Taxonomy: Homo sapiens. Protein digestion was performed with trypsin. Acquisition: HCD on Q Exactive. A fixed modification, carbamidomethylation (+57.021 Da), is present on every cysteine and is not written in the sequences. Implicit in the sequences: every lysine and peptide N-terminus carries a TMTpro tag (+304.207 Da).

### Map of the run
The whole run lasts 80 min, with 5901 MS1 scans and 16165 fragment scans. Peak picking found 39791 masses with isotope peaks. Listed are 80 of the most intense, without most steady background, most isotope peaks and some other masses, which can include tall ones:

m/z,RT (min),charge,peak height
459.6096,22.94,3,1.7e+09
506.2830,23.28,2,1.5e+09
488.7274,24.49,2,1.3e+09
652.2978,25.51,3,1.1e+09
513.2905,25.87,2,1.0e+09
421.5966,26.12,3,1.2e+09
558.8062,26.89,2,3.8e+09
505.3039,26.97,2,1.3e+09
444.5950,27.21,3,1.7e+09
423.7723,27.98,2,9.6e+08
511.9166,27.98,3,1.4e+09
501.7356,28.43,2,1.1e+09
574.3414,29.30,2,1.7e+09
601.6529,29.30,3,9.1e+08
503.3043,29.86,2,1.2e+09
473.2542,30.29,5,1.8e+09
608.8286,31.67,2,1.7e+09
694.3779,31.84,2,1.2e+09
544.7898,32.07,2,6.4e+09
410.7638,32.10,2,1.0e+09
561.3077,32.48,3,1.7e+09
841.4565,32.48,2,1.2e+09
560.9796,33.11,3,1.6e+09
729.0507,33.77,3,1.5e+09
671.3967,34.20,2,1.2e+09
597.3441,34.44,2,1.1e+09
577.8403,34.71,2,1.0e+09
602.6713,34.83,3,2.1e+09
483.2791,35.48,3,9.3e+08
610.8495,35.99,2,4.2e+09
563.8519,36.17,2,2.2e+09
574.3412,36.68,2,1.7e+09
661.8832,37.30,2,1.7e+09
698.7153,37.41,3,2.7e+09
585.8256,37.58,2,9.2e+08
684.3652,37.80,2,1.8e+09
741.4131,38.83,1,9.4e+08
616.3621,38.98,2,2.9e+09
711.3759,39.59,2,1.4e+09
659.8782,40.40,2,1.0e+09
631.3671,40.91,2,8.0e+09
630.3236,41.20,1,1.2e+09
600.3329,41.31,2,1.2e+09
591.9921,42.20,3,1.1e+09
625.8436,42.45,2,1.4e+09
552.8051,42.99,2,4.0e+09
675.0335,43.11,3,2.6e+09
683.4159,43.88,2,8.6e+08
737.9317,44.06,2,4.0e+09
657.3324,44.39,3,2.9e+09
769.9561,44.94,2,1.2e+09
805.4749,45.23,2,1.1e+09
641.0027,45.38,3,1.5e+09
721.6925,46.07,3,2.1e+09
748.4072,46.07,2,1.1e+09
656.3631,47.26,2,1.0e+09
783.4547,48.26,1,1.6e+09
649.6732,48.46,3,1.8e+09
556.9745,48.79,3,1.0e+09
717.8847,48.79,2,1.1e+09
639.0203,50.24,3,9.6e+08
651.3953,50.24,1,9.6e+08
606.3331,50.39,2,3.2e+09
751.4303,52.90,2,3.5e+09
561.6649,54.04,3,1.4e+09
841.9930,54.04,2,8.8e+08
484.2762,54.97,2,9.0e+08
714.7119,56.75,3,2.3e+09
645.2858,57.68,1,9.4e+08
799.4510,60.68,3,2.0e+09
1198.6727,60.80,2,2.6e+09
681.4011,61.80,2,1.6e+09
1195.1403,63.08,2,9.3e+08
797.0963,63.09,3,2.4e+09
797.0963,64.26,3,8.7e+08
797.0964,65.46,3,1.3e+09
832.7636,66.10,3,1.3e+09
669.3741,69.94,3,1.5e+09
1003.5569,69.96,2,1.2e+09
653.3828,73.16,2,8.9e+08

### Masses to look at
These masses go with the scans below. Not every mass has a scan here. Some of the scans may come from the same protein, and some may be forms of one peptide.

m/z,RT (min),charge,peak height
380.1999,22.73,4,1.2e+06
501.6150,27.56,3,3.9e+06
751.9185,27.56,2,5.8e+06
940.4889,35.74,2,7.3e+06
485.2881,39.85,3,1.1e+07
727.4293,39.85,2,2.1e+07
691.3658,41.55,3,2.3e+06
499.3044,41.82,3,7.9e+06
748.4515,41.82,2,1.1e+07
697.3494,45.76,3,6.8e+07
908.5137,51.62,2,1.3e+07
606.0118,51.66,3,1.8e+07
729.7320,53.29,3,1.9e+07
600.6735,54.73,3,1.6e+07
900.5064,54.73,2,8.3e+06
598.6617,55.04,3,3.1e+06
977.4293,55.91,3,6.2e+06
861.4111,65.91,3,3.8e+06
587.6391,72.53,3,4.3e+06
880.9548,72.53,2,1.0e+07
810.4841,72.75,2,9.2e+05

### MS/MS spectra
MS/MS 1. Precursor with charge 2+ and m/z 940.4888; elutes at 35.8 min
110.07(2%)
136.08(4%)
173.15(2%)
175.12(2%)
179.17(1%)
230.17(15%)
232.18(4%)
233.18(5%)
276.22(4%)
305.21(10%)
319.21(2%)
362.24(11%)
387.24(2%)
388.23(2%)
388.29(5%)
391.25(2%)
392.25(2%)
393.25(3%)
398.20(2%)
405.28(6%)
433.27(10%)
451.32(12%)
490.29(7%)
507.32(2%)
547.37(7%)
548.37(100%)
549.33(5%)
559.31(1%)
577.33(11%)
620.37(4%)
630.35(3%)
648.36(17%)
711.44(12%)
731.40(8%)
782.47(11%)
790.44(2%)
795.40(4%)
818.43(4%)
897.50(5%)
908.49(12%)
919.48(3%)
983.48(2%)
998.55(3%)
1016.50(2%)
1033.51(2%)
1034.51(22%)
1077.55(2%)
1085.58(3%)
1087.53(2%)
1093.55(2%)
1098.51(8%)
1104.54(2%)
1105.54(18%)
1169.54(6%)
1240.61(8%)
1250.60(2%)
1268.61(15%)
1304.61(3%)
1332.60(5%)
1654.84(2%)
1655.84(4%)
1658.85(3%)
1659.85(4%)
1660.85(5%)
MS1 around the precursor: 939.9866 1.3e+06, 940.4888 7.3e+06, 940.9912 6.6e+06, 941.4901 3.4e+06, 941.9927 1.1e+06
Assigned peaks: imm. Y = 136.08, whole tag = 305.21, b1+ = 362.24, a2+ = 405.28, b2+ = 433.27, y1+ = 451.32, b3+ = 490.29, y2+ = 548.37, a4+ = 549.33, b4-H2O+ = 559.31, b4+ = 577.33, a5+ = 620.37, b5-H2O+ = 630.35, b5+ = 648.36, y3+ = 711.44, b6-CH4SO+ = 731.40, y4+ = 782.47, b6+ = 795.40, b7-CH4SO+ = 818.43, y5+ = 897.50, precursor-CH4SO++ = 908.49, b8-CH4SO+ = 919.48, b8+ = 983.48, y6+ = 998.55, b9-CH4SO+ = 1034.51, y7+ = 1085.58, b9+ = 1098.51, b10-CH4SO+ = 1105.54, b10+ = 1169.54, b11-CH4SO+ = 1268.61, a11+ = 1304.61, b11+ = 1332.60
Likeliest peptide: GAGSAM[Oxidation]STDAYPK
How sure: 0.99
Source protein: Synaptosomal-associated protein 29 (SNAP29, O95721)

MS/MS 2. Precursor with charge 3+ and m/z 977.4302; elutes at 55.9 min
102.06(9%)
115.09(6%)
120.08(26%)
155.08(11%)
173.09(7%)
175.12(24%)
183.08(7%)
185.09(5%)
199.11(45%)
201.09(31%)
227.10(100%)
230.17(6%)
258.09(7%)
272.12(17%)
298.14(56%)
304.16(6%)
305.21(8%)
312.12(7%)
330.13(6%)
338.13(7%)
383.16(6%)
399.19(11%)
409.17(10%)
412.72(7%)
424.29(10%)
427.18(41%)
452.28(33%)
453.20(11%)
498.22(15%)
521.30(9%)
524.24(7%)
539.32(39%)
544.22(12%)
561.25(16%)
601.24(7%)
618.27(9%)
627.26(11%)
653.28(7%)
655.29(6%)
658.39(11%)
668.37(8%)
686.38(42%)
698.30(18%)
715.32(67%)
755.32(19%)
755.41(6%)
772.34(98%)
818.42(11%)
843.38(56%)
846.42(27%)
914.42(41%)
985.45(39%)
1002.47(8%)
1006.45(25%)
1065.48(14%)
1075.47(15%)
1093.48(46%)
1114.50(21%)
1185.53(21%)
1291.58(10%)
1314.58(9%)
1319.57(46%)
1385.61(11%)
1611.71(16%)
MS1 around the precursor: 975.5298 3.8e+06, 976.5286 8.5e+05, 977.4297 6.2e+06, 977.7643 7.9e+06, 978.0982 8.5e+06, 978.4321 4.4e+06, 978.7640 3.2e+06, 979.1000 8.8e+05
Assigned peaks: imm. E = 102.06, imm. F = 120.08, internal-GP = 155.08, internal-EA-CO = 173.09, y1+ = 175.12, internal-EA-H2O = 183.08, internal-SP = 185.09, internal-PE-CO = 199.11, internal-EA = 201.09, internal-PE = 227.10, internal-PC = 258.09, y4-H2O++ = 272.12, internal-PEA = 298.14, y2+ = 304.16, whole tag = 305.21, internal-EAE-H2O = 312.12, internal-EAE = 330.13, a1+ = 424.29, internal-EPEA = 427.18, b1+ = 452.28, internal-PEPE = 453.20, internal-PEAEA = 498.22, b2-H2O+ = 521.30, internal-PEPEA = 524.24, b2+ = 539.32, y4-NH3+ = 544.22, y4+ = 561.25, y5-NH3+ = 601.24, y5+ = 618.27, internal-PEAEAE = 627.26, internal-PEPEAE = 653.28, a3+ = 658.39, b3-H2O+ = 668.37, b3+ = 686.38, y6-NH3+ = 698.30, y6+ = 715.32, y7-NH3+ = 755.32, y7+ = 772.34, a4+ = 818.42, y8+ = 843.38, b4+ = 846.42, y9+ = 914.42, y10+ = 985.45, b5+ = 1006.45, a6+ = 1065.48, b6-H2O+ = 1075.47, b6+ = 1093.48, y11+ = 1114.50, y12+ = 1185.53, a8+ = 1291.58, y13+ = 1314.58, b8+ = 1319.57, y14+ = 1385.61, y16+ = 1611.71
Likeliest peptide: FSFCCSPEPEAEAEAAAGPGPCER
How sure: 0.99
Source protein: Sequestosome-1 (SQSTM1, Q13501)

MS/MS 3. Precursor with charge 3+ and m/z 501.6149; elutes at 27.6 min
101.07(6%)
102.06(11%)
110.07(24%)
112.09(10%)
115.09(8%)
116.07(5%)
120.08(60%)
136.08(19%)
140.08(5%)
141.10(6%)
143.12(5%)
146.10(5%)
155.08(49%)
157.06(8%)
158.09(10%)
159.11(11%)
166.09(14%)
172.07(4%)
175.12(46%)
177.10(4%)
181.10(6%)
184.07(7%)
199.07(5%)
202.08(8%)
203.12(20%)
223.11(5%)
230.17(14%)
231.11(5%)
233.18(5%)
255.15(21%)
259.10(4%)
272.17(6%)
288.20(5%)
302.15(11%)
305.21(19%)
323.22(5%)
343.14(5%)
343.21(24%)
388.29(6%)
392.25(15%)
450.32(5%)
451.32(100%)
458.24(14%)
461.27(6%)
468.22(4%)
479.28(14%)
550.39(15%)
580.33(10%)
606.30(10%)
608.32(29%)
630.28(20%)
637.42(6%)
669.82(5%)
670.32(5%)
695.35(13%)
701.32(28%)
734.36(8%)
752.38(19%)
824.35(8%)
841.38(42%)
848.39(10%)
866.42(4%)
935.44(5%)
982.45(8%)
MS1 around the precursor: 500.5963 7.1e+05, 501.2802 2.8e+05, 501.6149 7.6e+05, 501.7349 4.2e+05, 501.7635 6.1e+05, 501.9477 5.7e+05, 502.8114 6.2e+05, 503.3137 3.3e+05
Assigned peaks: imm. E = 102.06, internal-SGN = 259.10, whole tag = 305.21, b1+ = 392.25, y1+ = 451.32, b2-H2O+ = 461.27, b2+ = 479.28, y2+ = 550.39, a3+ = 580.33, b3+ = 608.32, y3+ = 637.42, b4+ = 695.35, b5-H2O+ = 734.36, b5+ = 752.38, b6+ = 866.42, b7-H2O+ = 935.44
Likeliest peptide: SSESGNSVK
How sure: 0.99
Source protein: PSME3-interacting protein (PSME3IP1, Q9GZU8)

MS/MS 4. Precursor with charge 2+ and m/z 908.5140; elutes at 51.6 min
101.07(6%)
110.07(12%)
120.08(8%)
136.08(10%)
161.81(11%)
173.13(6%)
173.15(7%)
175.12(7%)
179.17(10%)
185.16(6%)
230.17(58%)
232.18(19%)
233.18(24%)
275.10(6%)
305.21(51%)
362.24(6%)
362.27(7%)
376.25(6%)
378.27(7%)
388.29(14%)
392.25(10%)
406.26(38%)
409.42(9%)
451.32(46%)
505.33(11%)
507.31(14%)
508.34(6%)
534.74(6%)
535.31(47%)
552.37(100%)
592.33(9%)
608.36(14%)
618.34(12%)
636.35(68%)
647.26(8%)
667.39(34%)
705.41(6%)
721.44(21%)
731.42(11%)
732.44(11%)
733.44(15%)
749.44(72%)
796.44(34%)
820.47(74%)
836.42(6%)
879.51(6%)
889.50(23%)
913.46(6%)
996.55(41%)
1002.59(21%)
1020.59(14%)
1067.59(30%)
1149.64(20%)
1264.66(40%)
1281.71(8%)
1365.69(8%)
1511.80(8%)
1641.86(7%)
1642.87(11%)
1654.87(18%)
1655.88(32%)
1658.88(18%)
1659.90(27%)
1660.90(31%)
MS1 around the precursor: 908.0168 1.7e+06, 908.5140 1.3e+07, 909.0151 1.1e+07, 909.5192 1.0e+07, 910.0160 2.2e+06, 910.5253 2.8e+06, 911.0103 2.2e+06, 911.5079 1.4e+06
Assigned peaks: whole tag = 305.21, a1+ = 378.27, b1+ = 406.26, y1+ = 451.32, a2+ = 507.31, b2+ = 535.31, y2+ = 552.37, a3+ = 608.36, b3-H2O+ = 618.34, b3+ = 636.35, y3+ = 667.39, a4+ = 721.44, b4-H2O+ = 731.42, b4+ = 749.44, y4+ = 796.44, b5+ = 820.47, b6-H2O+ = 889.50, y6+ = 996.55, b7-H2O+ = 1002.59, b7+ = 1020.59, y7+ = 1067.59, b8+ = 1149.64, b9+ = 1264.66, y9+ = 1281.71
Likeliest peptide: TETLASLEDTK
How sure: 0.99
Source protein: CAP-Gly domain-containing linker protein 1 (CLIP1, P30622)

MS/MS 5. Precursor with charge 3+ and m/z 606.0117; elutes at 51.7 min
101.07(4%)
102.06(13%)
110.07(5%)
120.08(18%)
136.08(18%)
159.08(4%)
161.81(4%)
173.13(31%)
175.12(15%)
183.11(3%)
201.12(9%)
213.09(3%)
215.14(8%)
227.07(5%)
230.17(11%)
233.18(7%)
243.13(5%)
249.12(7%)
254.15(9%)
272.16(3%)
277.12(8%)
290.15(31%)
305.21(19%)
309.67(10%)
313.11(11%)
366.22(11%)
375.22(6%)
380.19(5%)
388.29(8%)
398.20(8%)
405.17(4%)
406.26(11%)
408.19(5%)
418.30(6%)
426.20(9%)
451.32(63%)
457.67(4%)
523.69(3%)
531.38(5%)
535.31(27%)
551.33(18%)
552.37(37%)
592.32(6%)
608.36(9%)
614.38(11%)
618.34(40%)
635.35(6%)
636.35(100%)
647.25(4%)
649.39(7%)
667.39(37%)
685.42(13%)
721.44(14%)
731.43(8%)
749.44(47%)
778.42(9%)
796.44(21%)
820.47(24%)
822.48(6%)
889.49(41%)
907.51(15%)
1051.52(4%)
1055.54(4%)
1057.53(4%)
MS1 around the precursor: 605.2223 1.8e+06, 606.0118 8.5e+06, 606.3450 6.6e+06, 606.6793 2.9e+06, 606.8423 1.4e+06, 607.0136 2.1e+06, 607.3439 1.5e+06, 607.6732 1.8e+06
Same neutral mass as scan 4, in a different charge state and at about the same time. Recurring here: that scan's b2+, b3+, b4+, b5+, y1+, y2+, y3+ and y4+.
Assigned peaks: imm. E = 102.06, internal-AS = 159.08, internal-SL-CO = 173.13, internal-SL-H2O = 183.11, internal-SL = 201.12, internal-TL = 215.14, internal-LE = 243.13, internal-LAS-H2O = 254.15, internal-LAS = 272.16, whole tag = 305.21, b1+ = 406.26, y1+ = 451.32, b2+ = 535.31, y2+ = 552.37, a3+ = 608.36, b3-H2O+ = 618.34, b3+ = 636.35, y3-H2O+ = 649.39, y3+ = 667.39, a4+ = 721.44, b4-H2O+ = 731.43, b4+ = 749.44, y4-H2O+ = 778.42, y4+ = 796.44, b5+ = 820.47, b6-H2O+ = 889.49, b6+ = 907.51
Likeliest peptide: TETLASLEDTK
How sure: 0.99
Source protein: CAP-Gly domain-containing linker protein 1 (CLIP1, P30622)

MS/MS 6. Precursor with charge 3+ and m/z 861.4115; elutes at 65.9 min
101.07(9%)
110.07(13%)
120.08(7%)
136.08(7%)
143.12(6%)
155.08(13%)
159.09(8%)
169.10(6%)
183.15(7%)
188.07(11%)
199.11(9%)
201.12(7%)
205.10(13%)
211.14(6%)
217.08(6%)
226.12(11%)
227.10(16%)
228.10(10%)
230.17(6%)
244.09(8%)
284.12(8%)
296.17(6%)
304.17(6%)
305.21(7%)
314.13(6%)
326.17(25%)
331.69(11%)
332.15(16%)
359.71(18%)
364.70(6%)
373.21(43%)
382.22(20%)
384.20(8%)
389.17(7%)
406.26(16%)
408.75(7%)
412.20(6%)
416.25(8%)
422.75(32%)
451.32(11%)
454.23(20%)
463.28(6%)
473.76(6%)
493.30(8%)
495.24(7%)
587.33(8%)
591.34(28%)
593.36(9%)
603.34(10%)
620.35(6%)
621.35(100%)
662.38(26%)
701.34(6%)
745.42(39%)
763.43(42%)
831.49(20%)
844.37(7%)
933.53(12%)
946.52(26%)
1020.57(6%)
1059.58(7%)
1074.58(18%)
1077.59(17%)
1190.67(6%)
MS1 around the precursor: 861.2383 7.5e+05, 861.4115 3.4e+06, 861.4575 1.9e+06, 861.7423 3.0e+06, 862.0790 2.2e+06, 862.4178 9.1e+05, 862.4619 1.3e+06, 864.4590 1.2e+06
Assigned peaks: no assignments
Likeliest peptide: unassigned

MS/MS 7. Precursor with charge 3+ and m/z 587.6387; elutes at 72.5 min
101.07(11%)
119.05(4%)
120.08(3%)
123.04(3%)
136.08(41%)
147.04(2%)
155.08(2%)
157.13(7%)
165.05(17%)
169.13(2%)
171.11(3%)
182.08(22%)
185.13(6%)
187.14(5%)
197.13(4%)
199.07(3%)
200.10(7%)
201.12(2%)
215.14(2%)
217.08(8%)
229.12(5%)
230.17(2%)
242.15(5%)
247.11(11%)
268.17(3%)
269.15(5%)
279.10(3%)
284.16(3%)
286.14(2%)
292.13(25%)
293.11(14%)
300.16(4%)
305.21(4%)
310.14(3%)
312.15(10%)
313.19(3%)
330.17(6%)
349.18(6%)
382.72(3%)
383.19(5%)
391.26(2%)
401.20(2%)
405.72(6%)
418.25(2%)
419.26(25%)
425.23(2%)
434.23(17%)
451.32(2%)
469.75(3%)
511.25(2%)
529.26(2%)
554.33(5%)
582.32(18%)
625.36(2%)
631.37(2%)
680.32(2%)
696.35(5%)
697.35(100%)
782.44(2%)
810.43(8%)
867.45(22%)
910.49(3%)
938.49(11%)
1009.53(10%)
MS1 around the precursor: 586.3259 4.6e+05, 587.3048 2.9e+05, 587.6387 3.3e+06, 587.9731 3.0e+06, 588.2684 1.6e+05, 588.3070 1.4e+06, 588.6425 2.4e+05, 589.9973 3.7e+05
Assigned peaks: imm. Q = 101.07, imm. Y = 136.08, internal-AL-CO = 157.13, internal-IG = 171.11, y1+ = 182.08, internal-AL = 185.13, internal-TI-CO = 187.14, internal-TI-H2O = 197.13, internal-DT-H2O = 199.07, internal-GAA = 200.10, internal-DI-CO = 201.12, internal-TI = 215.14, internal-DT = 217.08, internal-DI = 229.12, internal-IQ = 242.15, internal-YD = 279.10, internal-DIG = 286.14, y2-H2O+ = 292.13, y2-NH3+ = 293.11, internal-ALD = 300.16, whole tag = 305.21, y2+ = 310.14, internal-LDT-H2O = 312.15, internal-IGAA = 313.19, internal-LDT = 330.17, a1+ = 391.26, internal-ALDT = 401.20, b1+ = 419.26, a2+ = 554.33, b2+ = 582.32, b3-NH3+ = 680.32, b3+ = 697.35, a4+ = 782.44, b4+ = 810.43, b5+ = 867.45, a6+ = 910.49, b6+ = 938.49, b7+ = 1009.53
Likeliest peptide: NYDIGAALDTIQY
How sure: 0.99
Source protein: Sequestosome-1 (SQSTM1, Q13501)

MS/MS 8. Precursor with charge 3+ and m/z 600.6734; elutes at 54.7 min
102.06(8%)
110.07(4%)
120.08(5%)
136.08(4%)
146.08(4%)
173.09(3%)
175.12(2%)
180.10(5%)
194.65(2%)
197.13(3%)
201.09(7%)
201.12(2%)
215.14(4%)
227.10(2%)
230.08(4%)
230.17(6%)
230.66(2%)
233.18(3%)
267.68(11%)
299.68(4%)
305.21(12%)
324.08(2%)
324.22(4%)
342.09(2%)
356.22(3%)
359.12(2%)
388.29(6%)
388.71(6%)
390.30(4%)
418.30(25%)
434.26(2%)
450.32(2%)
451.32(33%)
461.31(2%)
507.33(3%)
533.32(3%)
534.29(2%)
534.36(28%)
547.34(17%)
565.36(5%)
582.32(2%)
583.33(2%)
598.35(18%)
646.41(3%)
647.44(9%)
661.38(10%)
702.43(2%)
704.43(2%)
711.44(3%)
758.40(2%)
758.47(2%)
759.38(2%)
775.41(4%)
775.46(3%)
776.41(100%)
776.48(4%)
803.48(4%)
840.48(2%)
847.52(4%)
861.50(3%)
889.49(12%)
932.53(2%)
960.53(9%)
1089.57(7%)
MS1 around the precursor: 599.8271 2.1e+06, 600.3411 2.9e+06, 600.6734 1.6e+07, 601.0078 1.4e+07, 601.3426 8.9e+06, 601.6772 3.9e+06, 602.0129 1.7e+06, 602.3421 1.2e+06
Assigned peaks: imm. E = 102.06, internal-AE-CO = 173.09, internal-AE = 201.09, internal-ND = 230.08, y2-CH4SO++ = 267.68, y2++ = 299.68, whole tag = 305.21, y3-CH4SO++ = 324.22, y3++ = 356.22, internal-END = 359.12, a1+ = 390.30, b1+ = 418.30, y1+ = 451.32, y2-CH4SO+ = 534.36, b2+ = 547.34, y2+ = 598.35, y3-CH4SO+ = 647.44, b3+ = 661.38, y3+ = 711.44, b4-H2O+ = 758.40, b4-NH3+ = 759.38, b4+ = 776.41, y4+ = 840.48, y5-CH4SO+ = 847.52, a5+ = 861.50, b5+ = 889.49, b6+ = 960.53, b7+ = 1089.57
Likeliest peptide: LENDIAEIM[Oxidation]K
How sure: 0.99
Source protein: CAP-Gly domain-containing linker protein 1 (CLIP1, P30622)

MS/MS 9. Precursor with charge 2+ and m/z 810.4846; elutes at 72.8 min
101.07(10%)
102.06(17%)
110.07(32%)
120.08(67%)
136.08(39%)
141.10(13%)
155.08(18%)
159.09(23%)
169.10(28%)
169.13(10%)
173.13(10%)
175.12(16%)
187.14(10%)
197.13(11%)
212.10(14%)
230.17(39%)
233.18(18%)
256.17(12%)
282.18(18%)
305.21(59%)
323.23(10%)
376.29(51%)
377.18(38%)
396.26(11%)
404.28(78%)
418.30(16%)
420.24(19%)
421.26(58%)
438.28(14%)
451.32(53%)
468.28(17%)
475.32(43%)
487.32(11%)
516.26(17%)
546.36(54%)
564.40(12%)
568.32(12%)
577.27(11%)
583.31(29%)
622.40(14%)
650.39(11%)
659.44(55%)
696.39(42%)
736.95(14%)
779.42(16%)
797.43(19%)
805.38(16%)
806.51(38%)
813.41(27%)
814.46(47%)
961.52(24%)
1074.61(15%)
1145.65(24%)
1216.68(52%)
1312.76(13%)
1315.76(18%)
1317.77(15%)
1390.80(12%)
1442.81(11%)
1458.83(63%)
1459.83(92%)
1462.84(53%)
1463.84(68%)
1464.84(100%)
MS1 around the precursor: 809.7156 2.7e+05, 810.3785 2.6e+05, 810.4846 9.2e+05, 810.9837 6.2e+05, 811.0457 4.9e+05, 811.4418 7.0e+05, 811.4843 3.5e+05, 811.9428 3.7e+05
Assigned peaks: imm. F = 120.08, internal-PGG = 212.10, internal-AAL = 256.17, internal-PAL = 282.18, whole tag = 305.21, a1+ = 376.29, y4+ = 377.18, b1+ = 404.28, internal-PALR = 438.28, b2+ = 475.32, y5-NH3+ = 516.26, b3+ = 546.36, b9++ = 622.40, b4+ = 659.44, y8-NH3+ = 797.43, b5+ = 806.51, y8+ = 814.46, y9+ = 961.52, y10+ = 1074.61, y11+ = 1145.65, y12+ = 1216.68
Likeliest peptide: VAALFPALRPGGF
How sure: 0.99
Source protein: Sequestosome-1 (SQSTM1, Q13501)

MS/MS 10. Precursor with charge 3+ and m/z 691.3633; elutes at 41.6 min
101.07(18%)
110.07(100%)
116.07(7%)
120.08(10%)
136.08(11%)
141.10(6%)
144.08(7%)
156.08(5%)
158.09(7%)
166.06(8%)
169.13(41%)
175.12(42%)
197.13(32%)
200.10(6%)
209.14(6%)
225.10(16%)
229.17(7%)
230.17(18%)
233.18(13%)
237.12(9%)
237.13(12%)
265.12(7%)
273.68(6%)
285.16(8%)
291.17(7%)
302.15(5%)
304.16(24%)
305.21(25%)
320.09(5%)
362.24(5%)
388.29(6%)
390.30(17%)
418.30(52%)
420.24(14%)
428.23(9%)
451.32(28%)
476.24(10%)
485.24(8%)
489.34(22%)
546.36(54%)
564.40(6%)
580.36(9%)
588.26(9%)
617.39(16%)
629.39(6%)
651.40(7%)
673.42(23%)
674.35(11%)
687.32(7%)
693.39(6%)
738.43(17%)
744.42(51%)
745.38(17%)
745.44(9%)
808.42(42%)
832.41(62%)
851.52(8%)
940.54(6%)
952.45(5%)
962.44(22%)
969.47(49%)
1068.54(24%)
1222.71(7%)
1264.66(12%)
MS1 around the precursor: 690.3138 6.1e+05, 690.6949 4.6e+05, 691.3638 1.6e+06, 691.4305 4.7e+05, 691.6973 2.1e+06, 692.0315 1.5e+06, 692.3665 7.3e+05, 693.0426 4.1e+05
Assigned peaks: imm. Q = 101.07, imm. H = 110.07, y1-NH3+ = 158.09, internal-PV-CO = 169.13, y1+ = 175.12, internal-PV = 197.13, internal-VH-CO = 209.14, internal-HS = 225.10, internal-VH = 237.13, y2+ = 304.16, whole tag = 305.21, internal-GM[Oxidation]D = 320.09, a1+ = 390.30, b1+ = 418.30, y8-H2O++ = 476.24, y8++ = 485.24, b2+ = 489.34, b3+ = 546.36, b4-CH4SO+ = 629.39, y5+ = 674.35, b4+ = 693.39, b5-CH4SO+ = 744.42, y6+ = 745.38, b5+ = 808.42, y7+ = 832.41, b7-CH4SO+ = 940.54, y8-NH3+ = 952.45, y8+ = 969.47, y9+ = 1068.54, y11+ = 1264.66
Likeliest peptide: IAGM[Oxidation]DPVVHSALQEER
How sure: 0.99
Source protein: 4'-phosphopantetheine phosphatase (PANK4, Q9NVE7)

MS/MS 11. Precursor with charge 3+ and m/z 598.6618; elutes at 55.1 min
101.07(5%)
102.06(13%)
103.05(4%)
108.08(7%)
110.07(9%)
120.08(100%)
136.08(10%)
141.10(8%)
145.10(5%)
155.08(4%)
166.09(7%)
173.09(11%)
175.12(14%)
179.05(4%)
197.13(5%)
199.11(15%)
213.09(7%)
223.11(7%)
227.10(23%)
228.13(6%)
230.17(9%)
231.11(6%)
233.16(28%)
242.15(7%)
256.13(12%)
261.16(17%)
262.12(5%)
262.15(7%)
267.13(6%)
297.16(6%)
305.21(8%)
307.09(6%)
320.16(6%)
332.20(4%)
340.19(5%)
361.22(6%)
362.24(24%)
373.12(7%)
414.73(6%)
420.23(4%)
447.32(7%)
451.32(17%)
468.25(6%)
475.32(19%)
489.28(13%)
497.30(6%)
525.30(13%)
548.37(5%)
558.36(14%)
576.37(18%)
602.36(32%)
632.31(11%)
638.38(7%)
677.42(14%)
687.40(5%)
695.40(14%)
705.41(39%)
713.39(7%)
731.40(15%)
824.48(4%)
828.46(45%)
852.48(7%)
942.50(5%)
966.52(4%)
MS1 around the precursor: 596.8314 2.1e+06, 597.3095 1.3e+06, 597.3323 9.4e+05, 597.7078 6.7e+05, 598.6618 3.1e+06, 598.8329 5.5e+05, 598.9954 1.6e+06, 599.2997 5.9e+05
Assigned peaks: imm. Q = 101.07, imm. E = 102.06, imm. F = 120.08, y1+ = 175.12, internal-PE-CO = 199.11, internal-PE = 227.10, internal-QV = 228.13, internal-IQ = 242.15, internal-FN = 262.12, y2+ = 262.15, whole tag = 305.21, internal-PEI = 340.19, y3+ = 361.22, b1+ = 362.24, y7++ = 414.73, a2+ = 447.32, internal-PEIQ = 468.25, b2+ = 475.32, y4+ = 489.28, a3+ = 548.37, b3-H2O+ = 558.36, b3+ = 576.37, y5+ = 602.36, a4+ = 677.42, b4-H2O+ = 687.40, b4+ = 705.41, y6-H2O+ = 713.39, y6+ = 731.40, a5+ = 824.48, y7+ = 828.46, b5+ = 852.48, y8+ = 942.50, b6+ = 966.52
Likeliest peptide: GLTEFNPEIQVSR
How sure: 0.99
Source protein: RCC1-like G exchanging factor-like protein (RCC1L, Q96I51)

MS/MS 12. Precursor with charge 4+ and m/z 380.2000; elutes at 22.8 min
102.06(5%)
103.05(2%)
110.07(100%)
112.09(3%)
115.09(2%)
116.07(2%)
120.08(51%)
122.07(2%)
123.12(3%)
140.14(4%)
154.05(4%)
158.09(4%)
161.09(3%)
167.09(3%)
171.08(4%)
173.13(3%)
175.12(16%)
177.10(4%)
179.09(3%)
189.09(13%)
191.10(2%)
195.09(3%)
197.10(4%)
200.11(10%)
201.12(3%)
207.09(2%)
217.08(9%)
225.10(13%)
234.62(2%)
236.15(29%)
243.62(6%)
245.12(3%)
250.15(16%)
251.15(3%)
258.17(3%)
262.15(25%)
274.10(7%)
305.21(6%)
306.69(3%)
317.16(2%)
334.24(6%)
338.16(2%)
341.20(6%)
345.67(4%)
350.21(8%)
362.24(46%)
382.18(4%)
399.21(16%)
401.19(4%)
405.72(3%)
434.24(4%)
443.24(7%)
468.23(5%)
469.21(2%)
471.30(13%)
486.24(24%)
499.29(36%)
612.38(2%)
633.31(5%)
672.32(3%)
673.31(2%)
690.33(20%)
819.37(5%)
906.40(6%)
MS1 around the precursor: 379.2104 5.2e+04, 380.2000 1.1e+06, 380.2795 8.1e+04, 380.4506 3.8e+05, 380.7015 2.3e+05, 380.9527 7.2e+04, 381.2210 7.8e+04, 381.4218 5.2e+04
Assigned peaks: imm. E = 102.06, imm. H = 110.07, imm. R-NH3 = 112.09, imm. F = 120.08, y1-NH3+ = 158.09, internal-LS-CO = 173.13, y1+ = 175.12, internal-SE-CO = 189.09, y3-H2O++ = 191.10, internal-SH-CO = 197.10, y3++ = 200.11, internal-LS = 201.12, internal-SH-H2O = 207.09, internal-SE = 217.08, internal-SH = 225.10, y4-H2O++ = 234.62, y4++ = 243.62, y2-NH3+ = 245.12, b2++ = 250.15, internal-HL = 251.15, y2+ = 262.15, internal-SEG = 274.10, whole tag = 305.21, b3++ = 306.69, y5++ = 317.16, a1+ = 334.24, b4-H2O++ = 341.20, y6++ = 345.67, b4++ = 350.21, b1+ = 362.24, y3-NH3+ = 382.18, y3+ = 399.21, y7-H2O++ = 401.19, b5-H2O++ = 405.72, b6-H2O++ = 434.24, b6++ = 443.24, y4-H2O+ = 468.23, y4-NH3+ = 469.21, a2+ = 471.30, y4+ = 486.24, b2+ = 499.29, b3+ = 612.38, y5+ = 633.31, y6-H2O+ = 672.32, y6-NH3+ = 673.31, y6+ = 690.33, y7+ = 819.37, y8+ = 906.40
Likeliest peptide: GHLSEGFSHSR
How sure: 0.99
Source protein: Sequestosome-1 (SQSTM1, Q13501)

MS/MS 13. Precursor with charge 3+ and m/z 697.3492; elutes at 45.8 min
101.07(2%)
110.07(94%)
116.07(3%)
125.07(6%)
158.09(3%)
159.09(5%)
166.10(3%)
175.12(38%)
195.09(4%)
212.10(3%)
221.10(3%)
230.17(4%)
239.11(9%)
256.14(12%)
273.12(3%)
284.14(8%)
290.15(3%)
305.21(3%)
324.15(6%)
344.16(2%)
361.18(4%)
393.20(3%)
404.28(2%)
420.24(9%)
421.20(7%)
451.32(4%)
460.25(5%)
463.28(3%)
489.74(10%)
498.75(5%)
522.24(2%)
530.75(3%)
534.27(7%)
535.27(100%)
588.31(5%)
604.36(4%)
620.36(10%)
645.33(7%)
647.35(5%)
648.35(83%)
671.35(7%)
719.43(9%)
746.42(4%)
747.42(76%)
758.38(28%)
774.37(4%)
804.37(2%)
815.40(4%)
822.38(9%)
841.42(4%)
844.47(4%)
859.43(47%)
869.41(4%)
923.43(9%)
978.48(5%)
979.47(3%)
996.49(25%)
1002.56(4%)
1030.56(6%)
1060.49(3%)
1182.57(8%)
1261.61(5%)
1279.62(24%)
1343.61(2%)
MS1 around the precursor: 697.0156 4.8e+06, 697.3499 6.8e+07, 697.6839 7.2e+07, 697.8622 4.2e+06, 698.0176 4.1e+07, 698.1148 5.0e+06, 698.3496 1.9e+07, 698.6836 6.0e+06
Assigned peaks: imm. Q = 101.07, imm. H = 110.07, y1-NH3+ = 158.09, imm. W = 159.09, y1+ = 175.12, internal-HT-H2O = 221.10, internal-HT = 239.11, internal-PW-CO = 256.14, y2-NH3+ = 273.12, internal-PW = 284.14, y2+ = 290.15, whole tag = 305.21, internal-WH = 324.15, y3-NH3+ = 344.16, y3+ = 361.18, b1+ = 420.24, internal-PWH = 421.20, y4+ = 460.25, y9-CH4SO++ = 498.75, internal-PWHT = 522.24, y9++ = 530.75, b2+ = 535.27, y5+ = 588.31, a3+ = 620.36, b3+ = 648.35, y6-CH4SO+ = 671.35, a4+ = 719.43, b4+ = 747.42, y7-CH4SO+ = 758.38, y7-H2O+ = 804.37, y7+ = 822.38, b5+ = 844.47, y8-CH4SO+ = 859.43, y8+ = 923.43, y9-CH4SO+ = 996.49, a6+ = 1002.56, b6+ = 1030.56, y9+ = 1060.49, y10-CH4SO+ = 1182.57, y11-CH4SO+ = 1279.62, y11+ = 1343.61
Likeliest peptide: DDIVPWHTSM[Oxidation]QVADR
How sure: 0.99
Source protein: Palmitoyl-protein thioesterase ABHD10, mitochondrial (ABHD10, Q9NUJ1)

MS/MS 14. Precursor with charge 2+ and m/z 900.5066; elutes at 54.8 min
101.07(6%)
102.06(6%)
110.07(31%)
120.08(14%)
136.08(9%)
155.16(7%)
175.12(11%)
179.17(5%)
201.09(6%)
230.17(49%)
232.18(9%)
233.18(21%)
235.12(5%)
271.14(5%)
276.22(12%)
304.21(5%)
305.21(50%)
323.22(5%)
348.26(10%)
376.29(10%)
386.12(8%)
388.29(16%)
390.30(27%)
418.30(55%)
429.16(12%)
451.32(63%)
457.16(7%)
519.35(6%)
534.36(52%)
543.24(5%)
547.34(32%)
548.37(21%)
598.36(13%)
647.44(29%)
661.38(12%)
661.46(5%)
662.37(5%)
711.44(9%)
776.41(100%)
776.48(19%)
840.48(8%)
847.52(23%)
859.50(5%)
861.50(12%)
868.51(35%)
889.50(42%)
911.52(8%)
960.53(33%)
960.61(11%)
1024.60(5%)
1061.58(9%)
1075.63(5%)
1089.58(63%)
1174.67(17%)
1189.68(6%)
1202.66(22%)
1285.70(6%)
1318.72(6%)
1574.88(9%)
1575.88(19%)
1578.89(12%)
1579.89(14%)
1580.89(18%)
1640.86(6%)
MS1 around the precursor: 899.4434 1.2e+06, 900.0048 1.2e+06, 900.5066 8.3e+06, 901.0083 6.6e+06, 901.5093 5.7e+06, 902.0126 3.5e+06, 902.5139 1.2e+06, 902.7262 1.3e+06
The same neutral mass as scan 8, at another charge and at about the same time. The peaks in common include scan 8's b4+, b5+, b6+, b7+, y1+, y2+, y3+ and y4+.
Assigned peaks: imm. E = 102.06, internal-AE = 201.09, whole tag = 305.21, a1+ = 390.30, b1+ = 418.30, y1+ = 451.32, a2+ = 519.35, y2-CH4SO+ = 534.36, b2+ = 547.34, y2+ = 598.36, y3-CH4SO+ = 647.44, b3+ = 661.38, y3+ = 711.44, b4+ = 776.41, y4-CH4SO+ = 776.48, y4+ = 840.48, y5-CH4SO+ = 847.52, a5+ = 861.50, precursor-CH4SO++ = 868.51, b5+ = 889.50, y5+ = 911.52, b6+ = 960.53, y6-CH4SO+ = 960.61, y6+ = 1024.60, a7+ = 1061.58, y7-CH4SO+ = 1075.63, b7+ = 1089.58, a8+ = 1174.67, y8-CH4SO+ = 1189.68, b8+ = 1202.66, b9-CH4SO+ = 1285.70, y9-CH4SO+ = 1318.72
Likeliest peptide: LENDIAEIM[Oxidation]K
How sure: 0.99
Source protein: CAP-Gly domain-containing linker protein 1 (CLIP1, P30622)

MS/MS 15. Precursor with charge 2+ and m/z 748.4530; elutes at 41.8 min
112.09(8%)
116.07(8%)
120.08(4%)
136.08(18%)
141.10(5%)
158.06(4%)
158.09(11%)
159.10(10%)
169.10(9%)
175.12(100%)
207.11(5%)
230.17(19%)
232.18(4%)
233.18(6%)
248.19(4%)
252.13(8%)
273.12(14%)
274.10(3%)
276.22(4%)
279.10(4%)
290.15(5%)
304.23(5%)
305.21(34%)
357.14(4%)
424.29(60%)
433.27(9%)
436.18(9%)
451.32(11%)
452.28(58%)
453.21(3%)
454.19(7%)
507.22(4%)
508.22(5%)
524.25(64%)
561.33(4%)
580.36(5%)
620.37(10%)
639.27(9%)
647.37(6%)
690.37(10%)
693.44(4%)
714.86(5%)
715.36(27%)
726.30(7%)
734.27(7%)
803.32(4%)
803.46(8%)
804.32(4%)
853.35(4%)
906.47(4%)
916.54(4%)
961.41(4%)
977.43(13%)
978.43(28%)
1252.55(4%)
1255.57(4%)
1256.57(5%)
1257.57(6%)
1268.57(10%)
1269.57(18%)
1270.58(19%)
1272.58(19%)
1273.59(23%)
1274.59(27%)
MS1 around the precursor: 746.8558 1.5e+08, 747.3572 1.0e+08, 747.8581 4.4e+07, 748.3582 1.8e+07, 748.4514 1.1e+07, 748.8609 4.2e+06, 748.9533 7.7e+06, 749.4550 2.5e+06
Assigned peaks: whole tag = 305.21, b1+ = 433.27, y1+ = 451.32, b2+ = 561.33, y2+ = 580.36, b3+ = 690.37, y3+ = 693.44, b4+ = 803.46, b5+ = 916.54
Likeliest peptide: QQELIEK
How sure: 0.85
Source protein: PSME3-interacting protein (PSME3IP1, Q9GZU8) (or a close relative)

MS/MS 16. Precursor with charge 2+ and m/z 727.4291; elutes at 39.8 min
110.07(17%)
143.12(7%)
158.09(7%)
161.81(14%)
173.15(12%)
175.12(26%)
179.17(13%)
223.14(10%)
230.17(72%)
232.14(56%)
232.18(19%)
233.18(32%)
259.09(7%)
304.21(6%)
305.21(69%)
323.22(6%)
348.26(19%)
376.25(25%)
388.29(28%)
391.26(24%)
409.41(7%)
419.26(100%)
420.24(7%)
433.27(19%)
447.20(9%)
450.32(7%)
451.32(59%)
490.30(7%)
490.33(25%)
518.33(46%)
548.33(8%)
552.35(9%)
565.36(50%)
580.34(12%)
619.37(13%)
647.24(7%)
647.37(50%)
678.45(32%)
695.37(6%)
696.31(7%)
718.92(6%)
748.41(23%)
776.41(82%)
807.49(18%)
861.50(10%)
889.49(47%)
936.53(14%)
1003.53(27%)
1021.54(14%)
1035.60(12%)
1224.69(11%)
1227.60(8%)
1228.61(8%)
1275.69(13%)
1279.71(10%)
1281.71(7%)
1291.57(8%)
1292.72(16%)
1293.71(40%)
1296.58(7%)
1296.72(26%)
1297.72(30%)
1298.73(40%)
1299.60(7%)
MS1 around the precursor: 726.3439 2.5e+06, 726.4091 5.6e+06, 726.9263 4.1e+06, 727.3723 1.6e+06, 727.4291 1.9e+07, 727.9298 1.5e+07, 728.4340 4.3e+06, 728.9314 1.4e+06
Assigned peaks: internal-EE = 259.09, whole tag = 305.21, a1+ = 391.26, b1+ = 419.26, y1+ = 451.32, a2+ = 490.33, b2+ = 518.33, y2-NH3+ = 548.33, y2+ = 565.36, a3+ = 619.37, b3+ = 647.37, y3+ = 678.45, precursor-NH3++ = 718.92, a4+ = 748.41, b4+ = 776.41, y4+ = 807.49, a5+ = 861.50, b5+ = 889.49, y5+ = 936.53, b6+ = 1003.53, y6+ = 1035.60
Likeliest peptide: NVEELNK
How sure: 0.99
Source protein: CAP-Gly domain-containing linker protein 1 (CLIP1, P30622)

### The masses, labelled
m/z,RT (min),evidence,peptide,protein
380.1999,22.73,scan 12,GHLSEGFSHSR,SQSTM1
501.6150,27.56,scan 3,SSESGNSVK,PSME3IP1
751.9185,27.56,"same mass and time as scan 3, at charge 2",SSESGNSVK,PSME3IP1
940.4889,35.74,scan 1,GAGSAM[Oxidation]STDAYPK,SNAP29
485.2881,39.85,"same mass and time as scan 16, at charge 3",NVEELNK,CLIP1
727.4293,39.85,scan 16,NVEELNK,CLIP1
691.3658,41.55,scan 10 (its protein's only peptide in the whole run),IAGM[Oxidation]DPVVHSALQEER,PANK4 (rests on one peptide)
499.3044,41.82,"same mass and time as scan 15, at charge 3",QQELIEK,PSME3IP1 (or a close relative)
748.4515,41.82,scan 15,QQELIEK,PSME3IP1 (or a close relative)
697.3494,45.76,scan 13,DDIVPWHTSM[Oxidation]QVADR,ABHD10
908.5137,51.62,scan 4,TETLASLEDTK,CLIP1
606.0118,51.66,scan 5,TETLASLEDTK,CLIP1
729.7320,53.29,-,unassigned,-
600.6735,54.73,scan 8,LENDIAEIM[Oxidation]K,CLIP1
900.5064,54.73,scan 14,LENDIAEIM[Oxidation]K,CLIP1
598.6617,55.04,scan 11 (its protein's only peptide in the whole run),GLTEFNPEIQVSR,RCC1L (rests on one peptide)
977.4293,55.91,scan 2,FSFCCSPEPEAEAEAAAGPGPCER,SQSTM1
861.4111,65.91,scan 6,unassigned,-
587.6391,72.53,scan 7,NYDIGAALDTIQY,SQSTM1
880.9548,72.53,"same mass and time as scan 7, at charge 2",NYDIGAALDTIQY,SQSTM1
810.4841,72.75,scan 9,VAALFPALRPGGF,SQSTM1

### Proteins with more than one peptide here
- Scans 2, 7, 9 and 12: 4 peptides of Sequestosome-1 (SQSTM1, Q13501). These scans cover residues 23-46, 51-63, 173-183 and 421-433 of its 440 residues.
- Scans 3 and 15: 2 peptides of PSME3-interacting protein (PSME3IP1, Q9GZU8). These scans cover residues 96-102 and 161-169 of its 254 residues. 1 of the peptides could also come from a close relative.
- Scans 4, 5, 8, 14 and 16: 3 peptides of CAP-Gly domain-containing linker protein 1 (CLIP1, P30622). These scans cover residues 926-935, 1103-1113 and 1133-1139 of its 1438 residues.